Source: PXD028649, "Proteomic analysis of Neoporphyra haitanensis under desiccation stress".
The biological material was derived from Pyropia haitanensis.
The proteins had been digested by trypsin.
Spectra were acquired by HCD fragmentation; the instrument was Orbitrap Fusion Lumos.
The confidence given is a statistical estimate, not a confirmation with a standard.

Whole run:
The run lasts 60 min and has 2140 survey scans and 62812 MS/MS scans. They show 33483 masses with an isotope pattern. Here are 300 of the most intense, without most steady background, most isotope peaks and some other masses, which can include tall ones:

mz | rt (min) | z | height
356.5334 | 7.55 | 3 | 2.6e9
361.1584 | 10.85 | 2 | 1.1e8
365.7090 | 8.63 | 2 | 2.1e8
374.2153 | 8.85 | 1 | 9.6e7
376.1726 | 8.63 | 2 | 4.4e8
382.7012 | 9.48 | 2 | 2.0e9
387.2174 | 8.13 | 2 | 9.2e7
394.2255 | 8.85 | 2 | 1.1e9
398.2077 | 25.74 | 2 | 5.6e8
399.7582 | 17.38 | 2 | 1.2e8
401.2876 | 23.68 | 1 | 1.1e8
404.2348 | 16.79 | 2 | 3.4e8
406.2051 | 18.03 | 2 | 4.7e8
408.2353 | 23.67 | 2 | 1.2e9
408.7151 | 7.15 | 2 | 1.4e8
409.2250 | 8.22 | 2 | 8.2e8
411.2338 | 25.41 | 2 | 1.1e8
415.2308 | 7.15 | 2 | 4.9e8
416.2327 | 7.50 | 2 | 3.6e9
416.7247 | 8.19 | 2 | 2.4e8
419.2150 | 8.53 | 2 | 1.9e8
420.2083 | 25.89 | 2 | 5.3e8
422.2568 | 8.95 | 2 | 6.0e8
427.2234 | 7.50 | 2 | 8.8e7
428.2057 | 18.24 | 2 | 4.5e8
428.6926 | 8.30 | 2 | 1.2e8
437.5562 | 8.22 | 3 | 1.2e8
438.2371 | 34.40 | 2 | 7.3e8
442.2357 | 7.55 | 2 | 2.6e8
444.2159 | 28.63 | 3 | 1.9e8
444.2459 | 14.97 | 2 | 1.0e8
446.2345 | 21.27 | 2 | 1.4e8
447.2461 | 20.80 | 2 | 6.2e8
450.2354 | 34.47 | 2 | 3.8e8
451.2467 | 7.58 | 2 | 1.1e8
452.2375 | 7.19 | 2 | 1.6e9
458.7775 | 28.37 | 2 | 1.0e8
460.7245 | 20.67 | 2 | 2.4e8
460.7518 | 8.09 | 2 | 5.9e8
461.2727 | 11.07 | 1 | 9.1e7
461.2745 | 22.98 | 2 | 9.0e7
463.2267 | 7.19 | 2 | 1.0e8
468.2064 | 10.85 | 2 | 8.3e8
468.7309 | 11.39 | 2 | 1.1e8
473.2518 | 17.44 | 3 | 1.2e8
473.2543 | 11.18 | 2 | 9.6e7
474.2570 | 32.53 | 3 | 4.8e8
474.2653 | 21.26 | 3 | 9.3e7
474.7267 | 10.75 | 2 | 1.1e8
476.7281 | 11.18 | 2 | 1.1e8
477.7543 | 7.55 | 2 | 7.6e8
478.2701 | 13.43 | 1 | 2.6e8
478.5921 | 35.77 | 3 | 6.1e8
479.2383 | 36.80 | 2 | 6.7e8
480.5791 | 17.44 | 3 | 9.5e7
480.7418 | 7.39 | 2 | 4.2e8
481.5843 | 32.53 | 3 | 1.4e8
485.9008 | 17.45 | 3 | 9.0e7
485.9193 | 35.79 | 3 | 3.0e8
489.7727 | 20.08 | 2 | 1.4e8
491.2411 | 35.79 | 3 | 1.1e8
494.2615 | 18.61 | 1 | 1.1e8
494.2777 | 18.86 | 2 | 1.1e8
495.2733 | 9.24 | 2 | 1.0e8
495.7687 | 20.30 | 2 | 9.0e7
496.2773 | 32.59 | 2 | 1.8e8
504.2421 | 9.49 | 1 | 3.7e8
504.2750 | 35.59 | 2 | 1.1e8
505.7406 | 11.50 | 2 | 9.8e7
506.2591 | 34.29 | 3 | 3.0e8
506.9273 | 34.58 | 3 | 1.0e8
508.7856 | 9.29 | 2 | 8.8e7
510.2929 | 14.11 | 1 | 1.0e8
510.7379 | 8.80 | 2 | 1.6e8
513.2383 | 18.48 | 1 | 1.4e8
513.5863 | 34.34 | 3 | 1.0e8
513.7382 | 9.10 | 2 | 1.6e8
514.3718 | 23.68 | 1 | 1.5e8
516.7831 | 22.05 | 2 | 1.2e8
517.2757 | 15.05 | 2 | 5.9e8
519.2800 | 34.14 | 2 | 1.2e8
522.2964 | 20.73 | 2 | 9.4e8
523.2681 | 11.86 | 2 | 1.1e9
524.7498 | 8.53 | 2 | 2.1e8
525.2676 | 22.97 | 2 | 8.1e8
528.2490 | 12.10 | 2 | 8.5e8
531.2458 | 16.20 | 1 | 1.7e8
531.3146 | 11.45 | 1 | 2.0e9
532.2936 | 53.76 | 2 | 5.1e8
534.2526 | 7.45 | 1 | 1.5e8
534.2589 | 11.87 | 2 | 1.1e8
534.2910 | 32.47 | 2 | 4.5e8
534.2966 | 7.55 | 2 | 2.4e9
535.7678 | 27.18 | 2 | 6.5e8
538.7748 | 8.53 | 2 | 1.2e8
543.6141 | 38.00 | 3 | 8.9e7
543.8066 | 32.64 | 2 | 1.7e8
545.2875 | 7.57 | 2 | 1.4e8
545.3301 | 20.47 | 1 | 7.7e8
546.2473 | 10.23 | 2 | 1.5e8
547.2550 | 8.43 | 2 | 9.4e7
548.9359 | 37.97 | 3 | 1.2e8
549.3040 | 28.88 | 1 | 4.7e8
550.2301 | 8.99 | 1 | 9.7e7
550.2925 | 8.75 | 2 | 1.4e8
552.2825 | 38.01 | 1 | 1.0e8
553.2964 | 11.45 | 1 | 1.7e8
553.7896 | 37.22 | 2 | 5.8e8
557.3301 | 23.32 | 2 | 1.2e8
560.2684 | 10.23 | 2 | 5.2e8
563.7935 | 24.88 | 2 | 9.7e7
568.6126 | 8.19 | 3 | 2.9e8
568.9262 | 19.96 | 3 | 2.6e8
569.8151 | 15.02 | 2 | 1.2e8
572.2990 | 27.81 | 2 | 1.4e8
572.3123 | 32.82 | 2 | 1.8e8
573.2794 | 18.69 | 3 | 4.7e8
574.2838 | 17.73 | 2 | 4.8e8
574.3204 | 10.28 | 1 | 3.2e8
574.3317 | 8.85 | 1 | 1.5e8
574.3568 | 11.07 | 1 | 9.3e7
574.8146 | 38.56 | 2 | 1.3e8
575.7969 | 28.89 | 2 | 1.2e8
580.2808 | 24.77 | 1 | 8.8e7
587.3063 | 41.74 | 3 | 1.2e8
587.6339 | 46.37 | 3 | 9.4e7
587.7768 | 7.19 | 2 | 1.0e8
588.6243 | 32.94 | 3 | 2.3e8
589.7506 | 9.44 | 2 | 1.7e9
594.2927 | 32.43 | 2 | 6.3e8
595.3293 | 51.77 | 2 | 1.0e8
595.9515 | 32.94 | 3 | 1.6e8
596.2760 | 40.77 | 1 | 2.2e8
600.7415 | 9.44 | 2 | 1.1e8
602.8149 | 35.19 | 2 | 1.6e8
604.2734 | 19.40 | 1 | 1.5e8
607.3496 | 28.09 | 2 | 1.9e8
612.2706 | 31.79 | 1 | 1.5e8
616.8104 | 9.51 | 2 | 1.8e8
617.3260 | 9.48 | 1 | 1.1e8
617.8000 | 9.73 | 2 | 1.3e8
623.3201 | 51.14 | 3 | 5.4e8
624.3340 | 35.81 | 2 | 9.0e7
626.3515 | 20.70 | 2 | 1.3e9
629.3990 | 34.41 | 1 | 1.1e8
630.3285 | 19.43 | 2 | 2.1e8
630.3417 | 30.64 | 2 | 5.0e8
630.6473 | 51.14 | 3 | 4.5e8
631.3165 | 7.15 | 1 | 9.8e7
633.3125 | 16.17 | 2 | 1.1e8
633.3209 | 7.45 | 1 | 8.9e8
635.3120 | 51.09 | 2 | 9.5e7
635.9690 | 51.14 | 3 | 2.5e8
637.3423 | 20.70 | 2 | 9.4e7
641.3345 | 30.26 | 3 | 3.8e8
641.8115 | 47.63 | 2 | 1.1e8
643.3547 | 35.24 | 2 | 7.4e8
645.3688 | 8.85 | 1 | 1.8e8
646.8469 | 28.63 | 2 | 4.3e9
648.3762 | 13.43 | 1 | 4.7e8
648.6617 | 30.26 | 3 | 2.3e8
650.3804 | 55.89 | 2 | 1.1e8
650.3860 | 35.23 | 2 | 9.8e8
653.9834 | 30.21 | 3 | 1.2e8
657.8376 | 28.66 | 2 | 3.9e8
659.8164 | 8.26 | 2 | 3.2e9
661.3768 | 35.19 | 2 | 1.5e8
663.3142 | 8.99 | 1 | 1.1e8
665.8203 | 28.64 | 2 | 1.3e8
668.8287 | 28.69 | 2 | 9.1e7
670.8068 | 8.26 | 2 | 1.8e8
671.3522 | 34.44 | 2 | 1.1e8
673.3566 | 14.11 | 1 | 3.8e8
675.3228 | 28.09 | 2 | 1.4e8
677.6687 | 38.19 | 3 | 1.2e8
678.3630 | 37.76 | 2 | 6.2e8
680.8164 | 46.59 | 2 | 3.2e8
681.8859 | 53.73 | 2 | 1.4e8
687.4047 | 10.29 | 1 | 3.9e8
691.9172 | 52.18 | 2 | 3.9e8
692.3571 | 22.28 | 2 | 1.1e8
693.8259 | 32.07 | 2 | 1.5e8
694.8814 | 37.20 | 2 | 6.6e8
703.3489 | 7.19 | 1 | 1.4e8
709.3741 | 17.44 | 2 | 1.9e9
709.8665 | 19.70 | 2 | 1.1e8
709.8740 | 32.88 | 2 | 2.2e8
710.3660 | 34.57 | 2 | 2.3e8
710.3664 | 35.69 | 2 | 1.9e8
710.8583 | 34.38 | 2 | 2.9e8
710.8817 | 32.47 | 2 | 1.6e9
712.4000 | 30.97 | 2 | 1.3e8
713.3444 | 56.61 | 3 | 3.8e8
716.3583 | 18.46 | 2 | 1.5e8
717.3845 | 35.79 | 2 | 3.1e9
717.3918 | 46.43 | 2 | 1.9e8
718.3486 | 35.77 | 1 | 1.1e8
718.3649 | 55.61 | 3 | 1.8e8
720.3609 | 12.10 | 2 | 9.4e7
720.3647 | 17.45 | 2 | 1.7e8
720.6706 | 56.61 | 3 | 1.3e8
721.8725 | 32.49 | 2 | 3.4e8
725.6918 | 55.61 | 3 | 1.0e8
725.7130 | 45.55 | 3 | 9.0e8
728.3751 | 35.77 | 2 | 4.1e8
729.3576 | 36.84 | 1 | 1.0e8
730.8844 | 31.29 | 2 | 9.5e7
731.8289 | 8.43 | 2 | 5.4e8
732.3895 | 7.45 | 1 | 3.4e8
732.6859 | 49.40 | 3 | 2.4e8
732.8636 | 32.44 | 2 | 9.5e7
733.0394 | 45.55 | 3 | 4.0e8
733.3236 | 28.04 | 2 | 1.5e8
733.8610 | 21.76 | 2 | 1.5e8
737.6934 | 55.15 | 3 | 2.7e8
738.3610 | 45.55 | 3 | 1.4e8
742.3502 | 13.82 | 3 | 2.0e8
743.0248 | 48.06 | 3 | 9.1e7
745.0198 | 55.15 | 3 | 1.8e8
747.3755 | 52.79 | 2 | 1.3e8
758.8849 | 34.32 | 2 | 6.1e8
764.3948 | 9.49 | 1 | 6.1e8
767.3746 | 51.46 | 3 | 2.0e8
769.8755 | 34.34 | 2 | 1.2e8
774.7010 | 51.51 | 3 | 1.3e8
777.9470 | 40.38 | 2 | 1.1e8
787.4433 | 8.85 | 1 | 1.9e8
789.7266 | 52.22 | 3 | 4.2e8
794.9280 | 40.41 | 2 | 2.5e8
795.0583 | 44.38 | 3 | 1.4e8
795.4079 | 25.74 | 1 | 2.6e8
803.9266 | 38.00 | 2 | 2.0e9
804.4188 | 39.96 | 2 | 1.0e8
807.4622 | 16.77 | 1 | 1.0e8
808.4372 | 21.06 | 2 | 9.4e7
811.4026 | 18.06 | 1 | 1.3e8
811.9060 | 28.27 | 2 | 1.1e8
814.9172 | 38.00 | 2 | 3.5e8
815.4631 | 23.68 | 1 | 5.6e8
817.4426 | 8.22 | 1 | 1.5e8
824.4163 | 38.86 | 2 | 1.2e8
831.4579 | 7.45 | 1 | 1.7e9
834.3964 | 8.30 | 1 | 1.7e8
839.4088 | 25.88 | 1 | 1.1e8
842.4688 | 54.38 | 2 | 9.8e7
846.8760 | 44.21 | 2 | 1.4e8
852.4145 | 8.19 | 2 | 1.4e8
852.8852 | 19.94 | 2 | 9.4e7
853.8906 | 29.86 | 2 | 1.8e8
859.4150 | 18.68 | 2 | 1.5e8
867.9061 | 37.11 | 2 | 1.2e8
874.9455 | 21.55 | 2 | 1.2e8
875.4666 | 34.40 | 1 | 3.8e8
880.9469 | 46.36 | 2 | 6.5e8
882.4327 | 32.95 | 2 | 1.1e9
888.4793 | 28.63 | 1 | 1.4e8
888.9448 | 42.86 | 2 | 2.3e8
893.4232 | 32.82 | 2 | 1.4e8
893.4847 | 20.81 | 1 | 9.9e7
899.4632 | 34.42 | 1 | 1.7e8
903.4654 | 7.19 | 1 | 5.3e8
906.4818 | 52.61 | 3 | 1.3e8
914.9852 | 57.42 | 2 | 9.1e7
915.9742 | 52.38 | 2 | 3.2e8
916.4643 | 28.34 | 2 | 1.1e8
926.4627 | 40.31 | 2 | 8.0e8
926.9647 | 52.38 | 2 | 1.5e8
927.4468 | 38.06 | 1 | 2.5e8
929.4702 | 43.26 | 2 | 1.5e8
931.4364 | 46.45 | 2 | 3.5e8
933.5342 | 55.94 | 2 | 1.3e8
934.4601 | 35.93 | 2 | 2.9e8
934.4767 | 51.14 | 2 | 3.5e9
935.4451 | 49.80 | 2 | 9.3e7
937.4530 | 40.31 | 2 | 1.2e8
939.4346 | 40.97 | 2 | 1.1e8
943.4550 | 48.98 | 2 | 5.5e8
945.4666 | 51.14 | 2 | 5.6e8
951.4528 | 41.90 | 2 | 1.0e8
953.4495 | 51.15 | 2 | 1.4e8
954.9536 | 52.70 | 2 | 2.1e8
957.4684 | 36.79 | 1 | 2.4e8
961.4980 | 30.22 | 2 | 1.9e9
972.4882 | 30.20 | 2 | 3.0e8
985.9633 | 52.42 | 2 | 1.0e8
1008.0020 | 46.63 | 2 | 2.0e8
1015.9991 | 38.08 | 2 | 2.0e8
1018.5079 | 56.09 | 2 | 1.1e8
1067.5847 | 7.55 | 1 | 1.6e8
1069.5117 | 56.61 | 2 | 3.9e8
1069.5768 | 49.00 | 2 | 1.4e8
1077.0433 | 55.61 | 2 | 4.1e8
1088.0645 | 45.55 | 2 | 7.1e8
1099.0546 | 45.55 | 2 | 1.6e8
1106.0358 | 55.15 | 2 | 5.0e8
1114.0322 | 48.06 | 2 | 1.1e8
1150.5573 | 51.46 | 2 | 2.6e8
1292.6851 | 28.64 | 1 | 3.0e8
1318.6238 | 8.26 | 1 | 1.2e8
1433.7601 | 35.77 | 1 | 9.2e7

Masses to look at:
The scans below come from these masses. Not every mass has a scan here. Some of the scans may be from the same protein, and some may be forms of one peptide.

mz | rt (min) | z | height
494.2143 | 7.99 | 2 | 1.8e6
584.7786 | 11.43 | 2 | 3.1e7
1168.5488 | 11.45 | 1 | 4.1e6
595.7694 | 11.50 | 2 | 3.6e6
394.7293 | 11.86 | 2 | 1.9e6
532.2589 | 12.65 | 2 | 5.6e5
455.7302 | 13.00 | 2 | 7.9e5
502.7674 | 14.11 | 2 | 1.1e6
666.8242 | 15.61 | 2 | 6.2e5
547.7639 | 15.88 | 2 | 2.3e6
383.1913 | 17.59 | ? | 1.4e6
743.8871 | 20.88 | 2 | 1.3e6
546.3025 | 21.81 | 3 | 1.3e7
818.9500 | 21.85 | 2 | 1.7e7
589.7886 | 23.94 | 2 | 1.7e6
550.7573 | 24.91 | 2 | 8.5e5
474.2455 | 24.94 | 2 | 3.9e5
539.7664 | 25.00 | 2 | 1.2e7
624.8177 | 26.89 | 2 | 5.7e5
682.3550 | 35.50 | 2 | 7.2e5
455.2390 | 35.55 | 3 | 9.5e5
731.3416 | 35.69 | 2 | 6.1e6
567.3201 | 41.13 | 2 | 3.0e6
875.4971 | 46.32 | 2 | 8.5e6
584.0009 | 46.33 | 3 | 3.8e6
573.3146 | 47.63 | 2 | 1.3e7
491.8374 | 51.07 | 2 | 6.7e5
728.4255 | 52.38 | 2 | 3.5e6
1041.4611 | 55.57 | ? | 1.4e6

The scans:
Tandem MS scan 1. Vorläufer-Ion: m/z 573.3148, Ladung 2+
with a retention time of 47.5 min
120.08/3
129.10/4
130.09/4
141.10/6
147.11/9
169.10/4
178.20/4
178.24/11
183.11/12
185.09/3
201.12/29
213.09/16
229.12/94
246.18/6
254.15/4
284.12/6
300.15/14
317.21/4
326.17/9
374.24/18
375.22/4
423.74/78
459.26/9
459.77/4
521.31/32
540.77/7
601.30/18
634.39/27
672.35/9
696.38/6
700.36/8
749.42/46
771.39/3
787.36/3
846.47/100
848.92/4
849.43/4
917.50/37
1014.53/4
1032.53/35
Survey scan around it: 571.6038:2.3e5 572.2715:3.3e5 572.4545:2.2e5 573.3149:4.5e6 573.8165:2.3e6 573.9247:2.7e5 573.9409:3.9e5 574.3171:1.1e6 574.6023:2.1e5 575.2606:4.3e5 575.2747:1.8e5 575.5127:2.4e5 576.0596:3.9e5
ID: LDAPDIFGAVK
Chance of being right: 99%
Source protein: Uncharacterized protein (I4F81_000523, A0ACC3BIX4, Pyropia yezoensis)
Identified fragments:
y1 +K: 147.11
y2 +V: 246.18
y3 +A: 317.21
y4 +G: 374.24
y5 +F: 521.31
y6 +I: 634.39
y7 +D: 749.42
y8 +P: 846.47
y8^2+: 423.74
y9 +A: 917.50
y9^2+: 459.26
y10 +D: 1032.53
b2 +LD: 229.12
b3 +A: 300.15
y1-18: 129.10
y1-17: 130.09
a2: 201.12
internal-AP-28: 141.10
internal-AP: 169.10
internal-PD: 213.09
internal-DAP: 284.12
internal-PDI: 326.17
internal-PDIFGA: 601.30
imm F: 120.08

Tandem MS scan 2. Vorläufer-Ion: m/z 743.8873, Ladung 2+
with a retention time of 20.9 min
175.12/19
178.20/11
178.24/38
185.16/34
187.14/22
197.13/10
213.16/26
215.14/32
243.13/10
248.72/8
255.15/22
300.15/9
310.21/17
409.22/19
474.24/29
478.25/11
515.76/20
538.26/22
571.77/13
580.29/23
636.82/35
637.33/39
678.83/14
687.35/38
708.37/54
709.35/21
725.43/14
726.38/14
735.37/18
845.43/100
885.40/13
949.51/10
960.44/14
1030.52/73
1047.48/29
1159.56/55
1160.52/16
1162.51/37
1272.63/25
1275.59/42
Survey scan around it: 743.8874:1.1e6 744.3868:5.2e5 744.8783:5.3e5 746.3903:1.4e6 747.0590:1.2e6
ID: LTLEGQHAVEYAR
Chance of being right: 99%
Source protein: Uncharacterized protein (I4F81_000395, A0ACC3BJ52, Pyropia yezoensis)
Identified fragments:
y1 +R: 175.12
y3 +YA: 409.22
y4 +E: 538.26
y5 +V: 637.33
y6 +A: 708.37
y7 +H: 845.43
y9 +GQ: 1030.52
y9^2+: 515.76
y10 +E: 1159.56
y10^2+: 580.29
y11 +L: 1272.63
y11^2+: 636.82
y12^2+ +T: 687.35
b2 +LT: 215.14
b9: 949.51
y8-18^2+: 478.25
y10-17^2+: 571.77
y12-17^2+: 678.83
b2-18: 197.13
b3-18: 310.21
a2: 187.14
parent-17^2+: 735.37
internal-LE: 243.13

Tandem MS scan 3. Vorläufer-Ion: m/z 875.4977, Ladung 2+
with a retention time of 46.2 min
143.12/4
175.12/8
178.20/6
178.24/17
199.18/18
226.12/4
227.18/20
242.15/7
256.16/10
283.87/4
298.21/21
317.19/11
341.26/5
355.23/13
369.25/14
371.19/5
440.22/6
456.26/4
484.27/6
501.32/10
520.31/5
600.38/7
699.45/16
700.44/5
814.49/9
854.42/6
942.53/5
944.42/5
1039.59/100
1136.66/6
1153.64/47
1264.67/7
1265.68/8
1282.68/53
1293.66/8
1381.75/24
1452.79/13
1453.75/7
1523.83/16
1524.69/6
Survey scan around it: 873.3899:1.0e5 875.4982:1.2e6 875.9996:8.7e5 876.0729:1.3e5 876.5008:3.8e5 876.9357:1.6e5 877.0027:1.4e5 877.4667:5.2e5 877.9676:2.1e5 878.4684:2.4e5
ID: IIAAVENPQDVVAIAAR
Chance of being right: 99%
Source protein: Uncharacterized protein (I4F81_003867, A0ACC3BUK1, Pyropia yezoensis)
Identified fragments:
y1 +R: 175.12
y3 +AA: 317.19
y5 +AI: 501.32
y6 +V: 600.38
y7 +V: 699.45
y9 +QD: 942.53
y10 +P: 1039.59
y11 +N: 1153.64
y12 +E: 1282.68
y13 +V: 1381.75
y14 +A: 1452.79
y15 +A: 1523.83
b2 +II: 227.18
b3 +A: 298.21
b4 +A: 369.25
y12-18: 1264.67
a2: 199.18
a4: 341.26
internal-PQ: 226.12
internal-AAV: 242.15
internal-IAA: 256.16
internal-IAAV: 355.23
internal-VENP: 440.22
y12-18 isotope: 1265.68

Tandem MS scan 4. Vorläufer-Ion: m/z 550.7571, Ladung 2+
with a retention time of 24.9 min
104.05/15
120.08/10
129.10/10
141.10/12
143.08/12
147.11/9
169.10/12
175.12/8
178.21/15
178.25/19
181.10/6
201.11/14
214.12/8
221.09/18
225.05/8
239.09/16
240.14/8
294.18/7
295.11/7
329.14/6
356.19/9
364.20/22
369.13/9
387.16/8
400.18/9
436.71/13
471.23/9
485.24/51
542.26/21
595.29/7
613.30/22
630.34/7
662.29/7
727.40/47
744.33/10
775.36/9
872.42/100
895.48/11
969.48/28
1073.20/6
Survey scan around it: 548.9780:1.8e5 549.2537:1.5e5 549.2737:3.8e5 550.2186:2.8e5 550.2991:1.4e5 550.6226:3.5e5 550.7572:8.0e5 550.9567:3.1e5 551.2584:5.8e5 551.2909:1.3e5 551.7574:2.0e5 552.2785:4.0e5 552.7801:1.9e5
ID: MPPLADYSGK + a sodium ion in place of a proton (+21.982 Da) (site open)
Chance of being right: 90%
Source protein: Uncharacterized protein (I4F81_009611, A0ACC3CBD7, Pyropia yezoensis)
Identified fragments:
y1 +K: 147.11
y6: 662.29
y7 +L: 775.36
y8 +P: 872.42
y8^2+: 436.71
y9 +P: 969.48
y9^2+: 485.24
y1-18: 129.10
a2: 201.11
imm M: 104.05

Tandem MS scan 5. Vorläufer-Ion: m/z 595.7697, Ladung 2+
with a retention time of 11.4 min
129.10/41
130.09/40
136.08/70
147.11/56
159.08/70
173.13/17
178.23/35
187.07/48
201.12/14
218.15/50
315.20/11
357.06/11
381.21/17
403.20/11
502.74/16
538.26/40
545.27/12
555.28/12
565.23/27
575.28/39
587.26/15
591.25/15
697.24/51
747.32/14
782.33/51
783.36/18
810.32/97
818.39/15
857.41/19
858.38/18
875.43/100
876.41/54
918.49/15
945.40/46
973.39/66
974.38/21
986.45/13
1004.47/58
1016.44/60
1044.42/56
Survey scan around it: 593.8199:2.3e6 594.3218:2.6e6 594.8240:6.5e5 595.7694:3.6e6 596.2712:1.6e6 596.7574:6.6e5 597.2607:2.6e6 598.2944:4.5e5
ID: no reliable match

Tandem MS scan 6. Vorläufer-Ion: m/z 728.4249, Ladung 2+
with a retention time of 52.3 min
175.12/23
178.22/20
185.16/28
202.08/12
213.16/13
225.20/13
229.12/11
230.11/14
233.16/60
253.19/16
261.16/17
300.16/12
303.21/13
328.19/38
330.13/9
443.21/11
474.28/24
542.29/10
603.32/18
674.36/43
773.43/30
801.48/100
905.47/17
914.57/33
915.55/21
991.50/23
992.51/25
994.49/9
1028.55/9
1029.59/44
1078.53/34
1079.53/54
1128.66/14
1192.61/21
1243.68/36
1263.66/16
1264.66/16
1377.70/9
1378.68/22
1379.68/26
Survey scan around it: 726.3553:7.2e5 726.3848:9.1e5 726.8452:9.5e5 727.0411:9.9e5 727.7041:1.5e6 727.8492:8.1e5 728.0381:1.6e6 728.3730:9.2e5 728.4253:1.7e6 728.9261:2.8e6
ID: VLDVDLPTTITLR
Chance of being right: 99%
Source protein: Uncharacterized protein (I4F81_004901, A0ACC3BWR1, Pyropia yezoensis)
Identified fragments:
y1 +R: 175.12
y7: 801.48
y8 +L: 914.57
y9 +D: 1029.59
y10 +V: 1128.66
y11 +D: 1243.68
b2 +VL: 213.16
b3 +D: 328.19
b5 +VD: 542.29
a2: 185.16
internal-PTT: 300.16
internal-DVD: 330.13
internal-LDVD: 443.21

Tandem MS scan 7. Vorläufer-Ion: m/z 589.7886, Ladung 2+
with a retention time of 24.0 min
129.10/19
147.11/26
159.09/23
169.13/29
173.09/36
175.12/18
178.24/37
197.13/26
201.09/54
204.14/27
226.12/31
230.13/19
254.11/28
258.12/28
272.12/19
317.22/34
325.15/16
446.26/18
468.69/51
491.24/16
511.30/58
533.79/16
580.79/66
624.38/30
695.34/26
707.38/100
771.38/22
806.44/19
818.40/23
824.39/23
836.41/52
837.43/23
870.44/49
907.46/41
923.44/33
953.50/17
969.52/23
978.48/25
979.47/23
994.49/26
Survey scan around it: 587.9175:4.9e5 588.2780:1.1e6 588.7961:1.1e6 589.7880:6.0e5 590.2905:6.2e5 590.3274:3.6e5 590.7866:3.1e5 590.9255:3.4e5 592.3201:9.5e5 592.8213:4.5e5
ID: EAAAEGGFELGK
Chance of being right: 99%
Source protein: Uncharacterized protein (I4F81_010057, A0ACC3CC29, Pyropia yezoensis)
Identified fragments:
y1 +K: 147.11
y2 +G: 204.14
y3 +L: 317.22
y4 +E: 446.26
y7 +GGF: 707.38
y8 +E: 836.41
y9 +A: 907.46
y10 +A: 978.48
b2 +EA: 201.09
b3 +A: 272.12
y1-18: 129.10
y8-18: 818.40
b3-18: 254.11
b4-18: 325.15
a2: 173.09
parent-18^2+: 580.79

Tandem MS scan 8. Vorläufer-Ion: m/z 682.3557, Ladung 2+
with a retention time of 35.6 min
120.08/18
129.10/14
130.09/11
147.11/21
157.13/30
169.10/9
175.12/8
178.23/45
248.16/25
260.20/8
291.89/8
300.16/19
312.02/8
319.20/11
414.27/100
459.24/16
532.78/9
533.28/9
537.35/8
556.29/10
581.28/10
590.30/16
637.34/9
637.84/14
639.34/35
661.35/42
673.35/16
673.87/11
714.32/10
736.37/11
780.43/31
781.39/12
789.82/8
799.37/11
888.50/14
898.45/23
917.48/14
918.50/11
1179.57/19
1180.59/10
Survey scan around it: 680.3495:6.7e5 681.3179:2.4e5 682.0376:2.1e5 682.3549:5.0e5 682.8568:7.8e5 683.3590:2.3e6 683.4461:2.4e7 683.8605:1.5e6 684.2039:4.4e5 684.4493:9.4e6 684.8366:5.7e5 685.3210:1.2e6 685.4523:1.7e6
ID: AIDFHTNVFATK
Chance of being right: 99%
Source protein: Uncharacterized protein (I4F81_010057, A0ACC3CC29, Pyropia yezoensis)
Identified fragments:
y1 +K: 147.11
y2 +T: 248.16
y3 +A: 319.20
y7: 780.43
y8 +H: 917.48
y8^2+: 459.24
y9^2+ +F: 532.78
y10 +D: 1179.57
y10^2+: 590.30
b3 +AID: 300.16
b7: 799.37
b8 +V: 898.45
y1-18: 129.10
y1-17: 130.09
y10-18^2+: 581.28
y11-18^2+: 637.84
a2: 157.13
parent-18^2+: 673.35
imm F: 120.08
y9^2+ isotope: 533.28

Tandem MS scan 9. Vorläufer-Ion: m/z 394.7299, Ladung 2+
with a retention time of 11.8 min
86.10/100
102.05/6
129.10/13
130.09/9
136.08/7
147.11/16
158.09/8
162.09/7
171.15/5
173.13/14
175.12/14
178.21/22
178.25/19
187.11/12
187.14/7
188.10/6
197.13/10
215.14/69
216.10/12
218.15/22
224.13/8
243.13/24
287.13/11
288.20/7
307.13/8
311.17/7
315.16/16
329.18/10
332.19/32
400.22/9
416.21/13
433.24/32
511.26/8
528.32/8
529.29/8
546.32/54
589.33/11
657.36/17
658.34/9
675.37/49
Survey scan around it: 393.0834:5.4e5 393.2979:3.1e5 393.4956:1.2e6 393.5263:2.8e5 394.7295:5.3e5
ID: IELTNAK
Chance of being right: 98%
Source protein: Uncharacterized protein (I4F81_010057, A0ACC3CC29, Pyropia yezoensis)
Identified fragments:
y1 +K: 147.11
y2 +A: 218.15
y3 +N: 332.19
y4 +T: 433.24
y5 +L: 546.32
y6 +E: 675.37
b2 +IE: 243.13
y1-18: 129.10
y1-17: 130.09
y3-17: 315.16
y4-17: 416.21
y5-17: 529.29
y6-18: 657.36
y6-17: 658.34
y6-18^2+: 329.18
a2: 215.14
internal-TN: 216.10
imm L/I: 86.10
imm E: 102.05

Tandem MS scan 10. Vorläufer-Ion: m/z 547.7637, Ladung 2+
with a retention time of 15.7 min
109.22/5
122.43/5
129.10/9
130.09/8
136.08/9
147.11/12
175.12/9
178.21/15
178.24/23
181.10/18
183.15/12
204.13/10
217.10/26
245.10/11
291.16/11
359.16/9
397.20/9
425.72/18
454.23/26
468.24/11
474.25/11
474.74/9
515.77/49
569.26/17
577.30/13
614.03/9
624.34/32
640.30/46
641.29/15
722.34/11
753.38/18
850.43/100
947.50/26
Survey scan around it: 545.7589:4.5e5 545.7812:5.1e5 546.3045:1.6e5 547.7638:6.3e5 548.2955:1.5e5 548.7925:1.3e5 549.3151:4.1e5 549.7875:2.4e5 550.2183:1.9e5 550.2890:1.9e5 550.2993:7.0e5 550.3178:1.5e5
ID: M(ox)PPLADYSGK
Chance of being right: 99%
Source protein: Uncharacterized protein (I4F81_009611, A0ACC3CBD7, Pyropia yezoensis)
Identified fragments:
y1 +K: 147.11
y2 +G: 204.13
y3 +S: 291.16
y4 +Y: 454.23
y5 +D: 569.26
y6 +A: 640.30
y7 +L: 753.38
y8 +P: 850.43
y8^2+: 425.72
y9 +P: 947.50
y9^2+: 474.25
b2 +M(ox)P: 245.10
b6: 641.29
y1-18: 129.10
y1-17: 130.09
b2-64: 181.10
b6-64: 577.30
a2: 217.10
parent-64^2+: 515.77
internal-PLAD: 397.20
imm Y: 136.08

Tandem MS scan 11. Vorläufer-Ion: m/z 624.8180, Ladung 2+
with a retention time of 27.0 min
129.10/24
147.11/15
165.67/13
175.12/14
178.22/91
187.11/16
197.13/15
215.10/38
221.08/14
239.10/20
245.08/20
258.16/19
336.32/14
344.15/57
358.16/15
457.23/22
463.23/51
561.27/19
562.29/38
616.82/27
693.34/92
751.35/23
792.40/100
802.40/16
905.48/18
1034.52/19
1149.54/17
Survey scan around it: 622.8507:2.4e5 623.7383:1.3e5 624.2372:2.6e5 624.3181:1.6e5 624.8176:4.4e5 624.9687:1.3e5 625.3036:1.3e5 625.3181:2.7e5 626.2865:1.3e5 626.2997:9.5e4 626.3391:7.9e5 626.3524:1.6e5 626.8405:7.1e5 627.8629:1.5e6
ID: VDEIVMVGGSSR
Chance of being right: 99%
Source protein: Heat shock protein 70-5 (HSP70-5, V9VI70, Pyropia haitanensis)
Identified fragments:
y1 +R: 175.12
y5: 463.23
y6 +V: 562.29
y7 +M: 693.34
y8 +V: 792.40
y9 +I: 905.48
y10 +E: 1034.52
y11 +D: 1149.54
b2 +VD: 215.10
b3 +E: 344.15
b4 +I: 457.23
a2: 187.11
internal-DE: 245.08
internal-DEI: 358.16

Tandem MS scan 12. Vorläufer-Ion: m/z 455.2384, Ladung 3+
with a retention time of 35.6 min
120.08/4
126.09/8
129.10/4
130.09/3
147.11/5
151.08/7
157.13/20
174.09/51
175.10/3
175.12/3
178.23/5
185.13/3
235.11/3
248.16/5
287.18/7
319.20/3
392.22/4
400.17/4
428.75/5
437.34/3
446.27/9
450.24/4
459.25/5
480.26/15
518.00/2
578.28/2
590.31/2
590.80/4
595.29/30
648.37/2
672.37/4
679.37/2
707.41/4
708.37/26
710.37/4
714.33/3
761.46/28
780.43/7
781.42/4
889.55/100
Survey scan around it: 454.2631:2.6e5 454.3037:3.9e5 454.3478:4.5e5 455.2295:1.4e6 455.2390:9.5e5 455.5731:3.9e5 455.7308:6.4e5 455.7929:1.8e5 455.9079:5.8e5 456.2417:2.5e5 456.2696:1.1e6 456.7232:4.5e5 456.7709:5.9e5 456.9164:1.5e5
The same neutral mass as scan 8, in a different charge state and at about the same time. The peaks in common include scan 8's y1, y2, y3, y7 and y8^2+.
ID: AIDFHTNVFATK
Chance of being right: 99%
Source protein: Uncharacterized protein (I4F81_010057, A0ACC3CC29, Pyropia yezoensis)
Identified fragments:
y1 +K: 147.11
y2 +T: 248.16
y3 +A: 319.20
y6 +NVF: 679.37
y7 +T: 780.43
y8^2+ +H: 459.25
b2 +AI: 185.13
y1-18: 129.10
y1-17: 130.09
y8-18^2+: 450.24
a2: 157.13
imm F: 120.08

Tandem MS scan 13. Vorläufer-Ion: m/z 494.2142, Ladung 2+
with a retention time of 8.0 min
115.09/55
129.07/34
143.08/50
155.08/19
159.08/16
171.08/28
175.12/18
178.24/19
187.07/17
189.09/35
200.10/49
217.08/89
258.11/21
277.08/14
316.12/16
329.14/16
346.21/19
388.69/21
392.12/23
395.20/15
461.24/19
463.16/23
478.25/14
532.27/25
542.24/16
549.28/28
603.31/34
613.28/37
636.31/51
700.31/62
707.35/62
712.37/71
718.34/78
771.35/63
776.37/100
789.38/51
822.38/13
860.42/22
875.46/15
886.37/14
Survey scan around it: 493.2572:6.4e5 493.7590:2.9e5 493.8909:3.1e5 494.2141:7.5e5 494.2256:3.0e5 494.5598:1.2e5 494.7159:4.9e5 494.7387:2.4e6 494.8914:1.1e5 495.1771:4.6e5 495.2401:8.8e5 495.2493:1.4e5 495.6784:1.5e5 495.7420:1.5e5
ID: TDASAM(ox)YGR
Chance of being right: 99%
Source protein: Uncharacterized protein (I4F81_000395, A0ACC3BJ52, Pyropia yezoensis)
Identified fragments:
y1 +R: 175.12
y3 +YG: 395.20
y4 +M(ox): 542.24
y5 +A: 613.28
y6 +S: 700.31
y7 +A: 771.35
y8 +D: 886.37
b2 +TD: 217.08
y5-64: 549.28
y6-64: 636.31
y7-64: 707.35
a2: 189.09

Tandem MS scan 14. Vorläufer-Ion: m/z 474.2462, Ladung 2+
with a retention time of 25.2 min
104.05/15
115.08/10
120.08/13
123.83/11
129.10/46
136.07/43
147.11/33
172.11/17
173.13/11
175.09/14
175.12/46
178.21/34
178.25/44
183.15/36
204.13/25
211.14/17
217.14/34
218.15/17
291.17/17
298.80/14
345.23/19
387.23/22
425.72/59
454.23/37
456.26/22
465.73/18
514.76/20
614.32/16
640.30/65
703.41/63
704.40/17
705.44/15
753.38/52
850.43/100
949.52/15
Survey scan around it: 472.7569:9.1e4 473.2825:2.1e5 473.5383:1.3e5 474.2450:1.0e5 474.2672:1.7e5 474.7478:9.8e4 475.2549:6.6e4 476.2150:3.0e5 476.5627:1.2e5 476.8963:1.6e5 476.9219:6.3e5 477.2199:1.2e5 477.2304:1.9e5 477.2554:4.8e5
Relative to scan 10, the neutral mass is about 147.03 Da lighter. Recurring here: scan 10's y1, y2, y3, y4, y6, y7, y8 and y8^2+.
ID: PPLADYSGK
Chance of being right: 99%
Source protein: Uncharacterized protein (I4F81_009611, A0ACC3CBD7, Pyropia yezoensis)
Identified fragments:
y1 +K: 147.11
y2 +G: 204.13
y3 +S: 291.17
y4 +Y: 454.23
y6 +AD: 640.30
y7 +L: 753.38
y8 +P: 850.43
y8^2+: 425.72
y1-18: 129.10
parent-17^2+: 465.73
imm Y: 136.07

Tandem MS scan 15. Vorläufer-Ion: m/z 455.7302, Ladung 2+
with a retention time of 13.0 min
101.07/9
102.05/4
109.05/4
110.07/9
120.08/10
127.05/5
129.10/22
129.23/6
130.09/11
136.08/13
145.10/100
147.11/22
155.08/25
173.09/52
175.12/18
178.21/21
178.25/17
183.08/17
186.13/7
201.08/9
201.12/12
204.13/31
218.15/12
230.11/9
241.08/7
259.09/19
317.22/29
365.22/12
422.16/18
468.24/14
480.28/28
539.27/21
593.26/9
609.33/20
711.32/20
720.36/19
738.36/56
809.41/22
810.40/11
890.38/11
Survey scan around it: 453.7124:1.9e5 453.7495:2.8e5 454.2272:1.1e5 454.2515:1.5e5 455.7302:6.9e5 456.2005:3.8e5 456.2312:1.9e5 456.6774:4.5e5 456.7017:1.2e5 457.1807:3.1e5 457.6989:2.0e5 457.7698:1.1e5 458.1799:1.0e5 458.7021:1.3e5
ID: TAEEYLGK
Chance of being right: 99%
Source protein: Heat shock protein 70-5 (HSP70-5, V9VI70, Pyropia haitanensis)
Identified fragments:
y1 +K: 147.11
y2 +G: 204.13
y3 +L: 317.22
y4 +Y: 480.28
y5 +E: 609.33
y6 +E: 738.36
y7 +A: 809.41
b2 +TA: 173.09
y1-18: 129.10
y1-17: 130.09
y2-18: 186.13
y6-18: 720.36
b2-18: 155.08
a2: 145.10
internal-AE-18: 183.08
internal-AE: 201.08
internal-EE-18: 241.08
internal-EE: 259.09
internal-EEY: 422.16
imm E: 102.05
imm Y: 136.08

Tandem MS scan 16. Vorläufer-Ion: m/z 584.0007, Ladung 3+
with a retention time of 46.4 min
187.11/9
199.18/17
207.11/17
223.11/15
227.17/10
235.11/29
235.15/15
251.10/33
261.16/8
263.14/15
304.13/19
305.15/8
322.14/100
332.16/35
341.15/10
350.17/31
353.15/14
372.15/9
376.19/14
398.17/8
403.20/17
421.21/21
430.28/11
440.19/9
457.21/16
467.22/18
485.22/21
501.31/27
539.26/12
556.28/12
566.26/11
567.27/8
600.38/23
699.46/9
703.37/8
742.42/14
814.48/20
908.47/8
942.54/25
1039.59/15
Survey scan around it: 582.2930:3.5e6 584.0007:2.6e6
Same neutral mass as scan 3, in a different charge state and at about the same time. Shared peaks include that scan's b2, y5, y6, y7, y9 and y10.
ID: IIAAVENPQDVVAIAAR
Chance of being right: 99%
Source protein: Uncharacterized protein (I4F81_003867, A0ACC3BUK1, Pyropia yezoensis)
Identified fragments:
y4: 430.28
y5 +A: 501.31
y6 +V: 600.38
y7 +V: 699.46
y8 +D: 814.48
y9 +Q: 942.54
y10 +P: 1039.59
b2 +II: 227.17
a2: 199.18
internal-ENP: 341.15

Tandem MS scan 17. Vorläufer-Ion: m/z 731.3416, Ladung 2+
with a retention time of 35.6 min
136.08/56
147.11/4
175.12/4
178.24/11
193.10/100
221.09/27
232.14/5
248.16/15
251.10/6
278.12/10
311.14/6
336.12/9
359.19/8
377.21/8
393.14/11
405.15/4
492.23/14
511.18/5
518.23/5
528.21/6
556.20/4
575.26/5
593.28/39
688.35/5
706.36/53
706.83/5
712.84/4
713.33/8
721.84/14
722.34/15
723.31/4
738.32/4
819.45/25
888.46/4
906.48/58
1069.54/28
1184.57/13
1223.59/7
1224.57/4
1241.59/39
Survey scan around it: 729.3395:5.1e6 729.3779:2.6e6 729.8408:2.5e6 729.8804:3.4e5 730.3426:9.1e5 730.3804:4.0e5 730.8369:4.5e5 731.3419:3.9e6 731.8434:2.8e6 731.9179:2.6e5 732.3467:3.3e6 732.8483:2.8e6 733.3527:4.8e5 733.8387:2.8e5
ID: GYGDYSILTDETK
Chance of being right: 99%
Source protein: Uncharacterized protein (I4F81_000395, A0ACC3BJ52, Pyropia yezoensis)
Identified fragments:
y1 +K: 147.11
y2 +T: 248.16
y3 +E: 377.21
y4 +D: 492.23
y5 +T: 593.28
y6 +L: 706.36
y7 +I: 819.45
y8 +S: 906.48
y9 +Y: 1069.54
y10 +D: 1184.57
y11 +G: 1241.59
b2 +GY: 221.09
b3 +G: 278.12
b4 +D: 393.14
b5 +Y: 556.20
y3-18: 359.19
y6-18: 688.35
y8-18: 888.46
y11-18: 1223.59
y11-17: 1224.57
b7-18: 738.32
a2: 193.10
a5: 528.21
parent-18^2+: 722.34
internal-YS: 251.10
internal-YGD: 336.12
imm Y: 136.08

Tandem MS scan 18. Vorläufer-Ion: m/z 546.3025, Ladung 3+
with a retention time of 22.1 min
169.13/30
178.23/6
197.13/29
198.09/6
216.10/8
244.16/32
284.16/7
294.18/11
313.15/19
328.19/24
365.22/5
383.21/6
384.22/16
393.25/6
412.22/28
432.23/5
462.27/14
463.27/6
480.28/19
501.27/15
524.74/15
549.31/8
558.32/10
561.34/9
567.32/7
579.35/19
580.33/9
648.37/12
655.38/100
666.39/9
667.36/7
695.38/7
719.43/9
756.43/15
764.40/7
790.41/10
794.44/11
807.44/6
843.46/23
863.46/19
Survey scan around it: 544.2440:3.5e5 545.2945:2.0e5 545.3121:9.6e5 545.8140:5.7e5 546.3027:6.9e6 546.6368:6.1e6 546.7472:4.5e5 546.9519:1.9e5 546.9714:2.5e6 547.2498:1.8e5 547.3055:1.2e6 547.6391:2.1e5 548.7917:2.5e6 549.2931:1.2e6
ID: VPPVSVSQSTPTNVPK
Chance of being right: 98%
Source protein: Uncharacterized protein (I4F81_000078, A0ACC3BHV4, Pyropia yezoensis)
Identified fragments:
y2 +PK: 244.16
y5 +TNV: 558.32
y6 +P: 655.38
y6^2+: 328.19
y7 +T: 756.43
y8 +S: 843.46
b2 +VP: 197.13
b3 +P: 294.18
b4 +V: 393.25
b5 +S: 480.28
b6 +V: 579.35
b7 +S: 666.39
b8 +Q: 794.44
b5-18: 462.27
b6-18: 561.34
b7-18: 648.37
b9-18: 863.46
a2: 169.13
internal-SQ-18: 198.09
internal-SQ: 216.10
internal-PVS: 284.16
internal-PTN: 313.15
internal-PTNV: 412.22

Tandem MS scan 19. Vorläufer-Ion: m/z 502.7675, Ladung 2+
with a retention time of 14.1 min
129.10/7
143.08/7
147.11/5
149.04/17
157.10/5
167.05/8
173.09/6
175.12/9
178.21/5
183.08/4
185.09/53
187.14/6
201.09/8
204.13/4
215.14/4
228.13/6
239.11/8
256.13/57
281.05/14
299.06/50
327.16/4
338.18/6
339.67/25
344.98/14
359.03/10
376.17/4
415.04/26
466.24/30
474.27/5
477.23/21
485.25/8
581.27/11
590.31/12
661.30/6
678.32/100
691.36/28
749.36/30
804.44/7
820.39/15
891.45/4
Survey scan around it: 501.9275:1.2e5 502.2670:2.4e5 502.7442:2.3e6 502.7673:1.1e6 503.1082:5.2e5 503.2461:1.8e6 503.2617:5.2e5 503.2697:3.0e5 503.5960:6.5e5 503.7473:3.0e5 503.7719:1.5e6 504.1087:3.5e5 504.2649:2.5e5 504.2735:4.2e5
ID: EAITITNDK
Chance of being right: 90%
Source protein: Heat shock protein 70-5 (HSP70-5, V9VI70, Pyropia haitanensis)
Identified fragments:
y1 +K: 147.11
y4 +TND: 477.23
y5 +I: 590.31
y6 +T: 691.36
y7 +I: 804.44
b2 +EA: 201.09
y1-18: 129.10
b2-18: 183.08
a2: 173.09

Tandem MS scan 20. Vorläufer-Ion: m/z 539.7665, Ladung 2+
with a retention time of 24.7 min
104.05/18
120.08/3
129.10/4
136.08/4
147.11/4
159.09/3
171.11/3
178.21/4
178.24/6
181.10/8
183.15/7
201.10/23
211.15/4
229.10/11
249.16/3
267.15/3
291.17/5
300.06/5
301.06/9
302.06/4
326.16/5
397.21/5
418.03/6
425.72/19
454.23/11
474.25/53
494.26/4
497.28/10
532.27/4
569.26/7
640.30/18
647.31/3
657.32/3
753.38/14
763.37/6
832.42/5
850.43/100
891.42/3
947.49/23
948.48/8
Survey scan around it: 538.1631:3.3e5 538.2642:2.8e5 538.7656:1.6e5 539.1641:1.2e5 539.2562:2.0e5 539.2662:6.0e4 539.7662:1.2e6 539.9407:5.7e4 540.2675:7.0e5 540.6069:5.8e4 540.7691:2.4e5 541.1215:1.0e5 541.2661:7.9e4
Compared with scan 10, the neutral mass is about 15.99 Da lighter. Recurring here: scan 10's y4, y5, y6, y7, y8, y8^2+, y9 and y9^2+. Shifted by that mass: scan 10's b2 to 229.10.
ID: MPPLADYSGK
Chance of being right: 99%
Source protein: Uncharacterized protein (I4F81_009611, A0ACC3CBD7, Pyropia yezoensis)
Identified fragments:
y1 +K: 147.11
y3 +SG: 291.17
y4 +Y: 454.23
y5 +D: 569.26
y6 +A: 640.30
y7 +L: 753.38
y8 +P: 850.43
y8^2+: 425.72
y9 +P: 947.49
y9^2+: 474.25
b2 +MP: 229.10
b3 +P: 326.16
y1-18: 129.10
y8-18: 832.42
a2: 201.10
internal-PL-28: 183.15
internal-PL: 211.15
internal-PLAD: 397.21
internal-PPLAD: 494.26
internal-PLADYS: 647.31
imm M: 104.05
imm Y: 136.08

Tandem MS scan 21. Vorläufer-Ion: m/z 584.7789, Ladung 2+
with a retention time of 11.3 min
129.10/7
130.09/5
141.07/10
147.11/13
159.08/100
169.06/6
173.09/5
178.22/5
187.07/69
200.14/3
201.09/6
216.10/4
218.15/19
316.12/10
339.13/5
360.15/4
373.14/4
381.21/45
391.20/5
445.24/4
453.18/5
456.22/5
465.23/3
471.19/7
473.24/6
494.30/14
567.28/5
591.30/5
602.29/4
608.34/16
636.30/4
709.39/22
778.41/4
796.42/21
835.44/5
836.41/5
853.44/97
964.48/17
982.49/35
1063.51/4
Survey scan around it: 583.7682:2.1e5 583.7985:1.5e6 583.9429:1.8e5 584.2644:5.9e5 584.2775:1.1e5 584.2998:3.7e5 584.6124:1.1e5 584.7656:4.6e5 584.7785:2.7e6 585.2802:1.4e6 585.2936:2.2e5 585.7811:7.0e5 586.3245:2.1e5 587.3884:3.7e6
ID: DAEGSTNIYAK
Chance of being right: 99%
Source protein: Uncharacterized protein (I4F81_000078, A0ACC3BHV4, Pyropia yezoensis)
Identified fragments:
y1 +K: 147.11
y2 +A: 218.15
y3 +Y: 381.21
y4 +I: 494.30
y5 +N: 608.34
y6 +T: 709.39
y7 +S: 796.42
y8 +G: 853.44
y9 +E: 982.49
b2 +DA: 187.07
b3 +E: 316.12
b4 +G: 373.14
y1-18: 129.10
y1-17: 130.09
y2-18: 200.14
y7-18: 778.41
y8-18: 835.44
y8-17: 836.41
y9-18: 964.48
b2-18: 169.06
a2: 159.08
internal-AE-28: 173.09
internal-AE: 201.09
internal-TN: 216.10
internal-GSTN: 360.15
internal-NIY: 391.20

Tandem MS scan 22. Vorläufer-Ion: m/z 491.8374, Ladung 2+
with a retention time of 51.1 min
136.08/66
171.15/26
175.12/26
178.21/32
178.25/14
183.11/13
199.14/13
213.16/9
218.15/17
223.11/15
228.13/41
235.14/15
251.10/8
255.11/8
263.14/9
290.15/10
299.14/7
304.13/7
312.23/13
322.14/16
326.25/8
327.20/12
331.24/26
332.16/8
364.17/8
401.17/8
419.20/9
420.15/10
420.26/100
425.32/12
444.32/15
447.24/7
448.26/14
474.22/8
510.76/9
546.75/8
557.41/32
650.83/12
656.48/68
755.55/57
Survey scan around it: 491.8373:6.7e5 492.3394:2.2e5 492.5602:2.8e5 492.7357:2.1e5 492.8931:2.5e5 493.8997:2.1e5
ID: GAVVVLLLAK
Chance of being right: 99%
Source protein: Uncharacterized protein (I4F81_005569, A0ACC3BZ68, Pyropia yezoensis)
Identified fragments:
y2 +AK: 218.15
y3 +L: 331.24
y4 +L: 444.32
y5 +L: 557.41
y6 +V: 656.48
y7 +V: 755.55
b3 +GAV: 228.13
b4 +V: 327.20
internal-VVL: 312.23
internal-VLL: 326.25
internal-VVLL: 425.32

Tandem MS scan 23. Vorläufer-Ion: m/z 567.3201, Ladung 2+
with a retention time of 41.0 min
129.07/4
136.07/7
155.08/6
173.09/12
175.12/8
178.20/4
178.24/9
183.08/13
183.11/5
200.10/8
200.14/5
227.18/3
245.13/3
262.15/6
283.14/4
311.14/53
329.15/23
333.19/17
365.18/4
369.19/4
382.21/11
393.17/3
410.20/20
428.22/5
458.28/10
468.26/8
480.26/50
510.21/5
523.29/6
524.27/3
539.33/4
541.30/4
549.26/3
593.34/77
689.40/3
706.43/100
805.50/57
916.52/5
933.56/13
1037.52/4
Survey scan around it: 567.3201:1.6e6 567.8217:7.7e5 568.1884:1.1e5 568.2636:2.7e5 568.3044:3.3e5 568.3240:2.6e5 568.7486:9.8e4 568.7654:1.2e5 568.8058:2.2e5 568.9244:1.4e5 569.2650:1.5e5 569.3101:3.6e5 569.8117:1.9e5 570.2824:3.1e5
ID: EAQVLLFASR
Chance of being right: 99%
Source protein: Uncharacterized protein (I4F81_011721, A0ACC3CGB8, Pyropia yezoensis)
Identified fragments:
y1 +R: 175.12
y2 +S: 262.15
y3 +A: 333.19
y4 +F: 480.26
y5 +L: 593.34
y6 +L: 706.43
y7 +V: 805.50
y8 +Q: 933.56
b3 +EAQ: 329.15
b4 +V: 428.22
b5 +L: 541.30
y2-17: 245.13
y6-17: 689.40
y8-17: 916.52
y8-18^2+: 458.28
b2-18: 183.08
b3-18: 311.14
b4-18: 410.20
b5-18: 523.29
b5-17: 524.27
a2: 173.09
internal-AQ: 200.10
internal-LL: 227.18

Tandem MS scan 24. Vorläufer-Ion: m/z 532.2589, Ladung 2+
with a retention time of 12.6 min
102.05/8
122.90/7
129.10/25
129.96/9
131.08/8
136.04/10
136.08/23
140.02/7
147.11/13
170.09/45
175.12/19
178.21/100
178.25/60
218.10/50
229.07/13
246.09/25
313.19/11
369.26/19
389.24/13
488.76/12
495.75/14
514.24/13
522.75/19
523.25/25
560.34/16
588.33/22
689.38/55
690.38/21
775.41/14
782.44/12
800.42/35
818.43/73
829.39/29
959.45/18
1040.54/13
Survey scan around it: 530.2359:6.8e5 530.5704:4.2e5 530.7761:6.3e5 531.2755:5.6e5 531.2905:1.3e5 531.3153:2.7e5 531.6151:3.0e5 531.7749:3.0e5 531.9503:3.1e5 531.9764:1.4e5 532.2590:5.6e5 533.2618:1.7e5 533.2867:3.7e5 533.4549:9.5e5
ID: NMETGAALEK
Chance of being right: 99%
Source protein: Uncharacterized protein (I4F81_004901, A0ACC3BWR1, Pyropia yezoensis)
Identified fragments:
y1 +K: 147.11
y3 +LE: 389.24
y6 +GAA: 588.33
y7 +T: 689.38
y8 +E: 818.43
b2 +NM: 246.09
y1-18: 129.10
y8-18: 800.42
b2-17: 229.07
a2: 218.10
parent-18^2+: 523.25
imm E: 102.05

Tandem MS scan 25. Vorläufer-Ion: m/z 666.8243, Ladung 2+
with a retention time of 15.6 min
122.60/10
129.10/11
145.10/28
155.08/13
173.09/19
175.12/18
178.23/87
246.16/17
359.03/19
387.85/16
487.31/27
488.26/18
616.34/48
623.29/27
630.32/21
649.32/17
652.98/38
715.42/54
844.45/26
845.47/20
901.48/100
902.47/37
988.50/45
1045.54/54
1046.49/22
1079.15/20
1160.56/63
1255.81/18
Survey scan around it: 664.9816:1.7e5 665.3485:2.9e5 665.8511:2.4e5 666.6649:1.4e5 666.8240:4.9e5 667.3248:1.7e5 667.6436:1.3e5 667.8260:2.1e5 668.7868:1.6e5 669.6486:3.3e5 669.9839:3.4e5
ID: ATDGSGEVEQIAR
Chance of being right: 99%
Source protein: Uncharacterized protein (I4F81_002749, A0ACC3BQA5, Pyropia yezoensis)
Identified fragments:
y1 +R: 175.12
y2 +A: 246.16
y5 +EQI: 616.34
y6 +V: 715.42
y7 +E: 844.45
y8 +G: 901.48
y9 +S: 988.50
y10 +G: 1045.54
y11 +D: 1160.56
b2 +AT: 173.09
b2-18: 155.08
a2: 145.10

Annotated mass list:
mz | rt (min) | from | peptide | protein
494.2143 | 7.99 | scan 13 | TDASAM(ox)YGR | Uncharacterized protein (A0ACC3BJ52)
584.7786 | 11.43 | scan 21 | DAEGSTNIYAK | Uncharacterized protein (A0ACC3BHV4)
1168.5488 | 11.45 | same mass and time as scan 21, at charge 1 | DAEGSTNIYAK | Uncharacterized protein (A0ACC3BHV4)
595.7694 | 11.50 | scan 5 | not assigned | -
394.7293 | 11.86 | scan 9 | IELTNAK | Uncharacterized protein (A0ACC3CC29)
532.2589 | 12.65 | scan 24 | NMETGAALEK | Uncharacterized protein (A0ACC3BWR1)
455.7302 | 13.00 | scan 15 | TAEEYLGK | HSP70-5
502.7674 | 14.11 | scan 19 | EAITITNDK | HSP70-5
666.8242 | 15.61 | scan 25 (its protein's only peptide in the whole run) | ATDGSGEVEQIAR | Uncharacterized protein (A0ACC3BQA5) (rests on one peptide)
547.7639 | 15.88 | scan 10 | M(ox)PPLADYSGK | Uncharacterized protein (A0ACC3CBD7)
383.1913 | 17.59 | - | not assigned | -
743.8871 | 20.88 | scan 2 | LTLEGQHAVEYAR | Uncharacterized protein (A0ACC3BJ52)
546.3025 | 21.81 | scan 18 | VPPVSVSQSTPTNVPK | Uncharacterized protein (A0ACC3BHV4)
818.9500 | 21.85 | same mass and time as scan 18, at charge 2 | VPPVSVSQSTPTNVPK | Uncharacterized protein (A0ACC3BHV4)
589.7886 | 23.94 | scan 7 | EAAAEGGFELGK | Uncharacterized protein (A0ACC3CC29)
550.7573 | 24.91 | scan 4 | MPPLADYSGK, carrying a sodium ion in place of a proton (+21.982 Da) at an undetermined site | Uncharacterized protein (A0ACC3CBD7)
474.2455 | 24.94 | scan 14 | PPLADYSGK | Uncharacterized protein (A0ACC3CBD7)
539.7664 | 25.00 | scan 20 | MPPLADYSGK | Uncharacterized protein (A0ACC3CBD7)
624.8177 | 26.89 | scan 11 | VDEIVMVGGSSR | HSP70-5
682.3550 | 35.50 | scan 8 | AIDFHTNVFATK | Uncharacterized protein (A0ACC3CC29)
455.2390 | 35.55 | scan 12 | AIDFHTNVFATK | Uncharacterized protein (A0ACC3CC29)
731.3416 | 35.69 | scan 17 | GYGDYSILTDETK | Uncharacterized protein (A0ACC3BJ52)
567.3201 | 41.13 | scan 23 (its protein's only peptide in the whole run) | EAQVLLFASR | Uncharacterized protein (A0ACC3CGB8) (rests on one peptide)
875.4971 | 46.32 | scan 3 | IIAAVENPQDVVAIAAR | Uncharacterized protein (A0ACC3BUK1)
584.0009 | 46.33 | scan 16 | IIAAVENPQDVVAIAAR | Uncharacterized protein (A0ACC3BUK1)
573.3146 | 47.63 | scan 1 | LDAPDIFGAVK | Uncharacterized protein (A0ACC3BIX4)
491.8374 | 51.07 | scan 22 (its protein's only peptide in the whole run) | GAVVVLLLAK | Uncharacterized protein (A0ACC3BZ68) (rests on one peptide)
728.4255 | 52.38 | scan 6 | VLDVDLPTTITLR | Uncharacterized protein (A0ACC3BWR1)
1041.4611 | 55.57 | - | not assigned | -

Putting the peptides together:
- Scans 2, 13 and 17: 3 peptides of Uncharacterized protein (I4F81_000395, A0ACC3BJ52, Pyropia yezoensis). These scans cover residues 41-53, 77-85 and 192-204 of its 299 residues.
- Scans 4, 10, 14 and 20: 2 peptides of Uncharacterized protein (I4F81_009611, A0ACC3CBD7, Pyropia yezoensis). These scans cover residues 114-123 of its 136 residues.
- Scans 6 and 24: 2 peptides of Uncharacterized protein (I4F81_004901, A0ACC3BWR1, Pyropia yezoensis). These scans cover residues 104-113 and 181-193 of its 248 residues.
- Scans 7, 8, 9 and 12: 3 peptides of Uncharacterized protein (I4F81_010057, A0ACC3CC29, Pyropia yezoensis). These scans cover residues 324-335, 348-354 and 478-489 of its 584 residues.
- Scans 11, 15 and 19: 3 peptides of Heat shock protein 70-5 (HSP70-5, V9VI70, Pyropia haitanensis). These scans cover residues 186-193, 385-396 and 551-559 of its 686 residues.
- Scans 18 and 21: 2 peptides of Uncharacterized protein (I4F81_000078, A0ACC3BHV4, Pyropia yezoensis). These scans cover residues 75-101 of its 186 residues.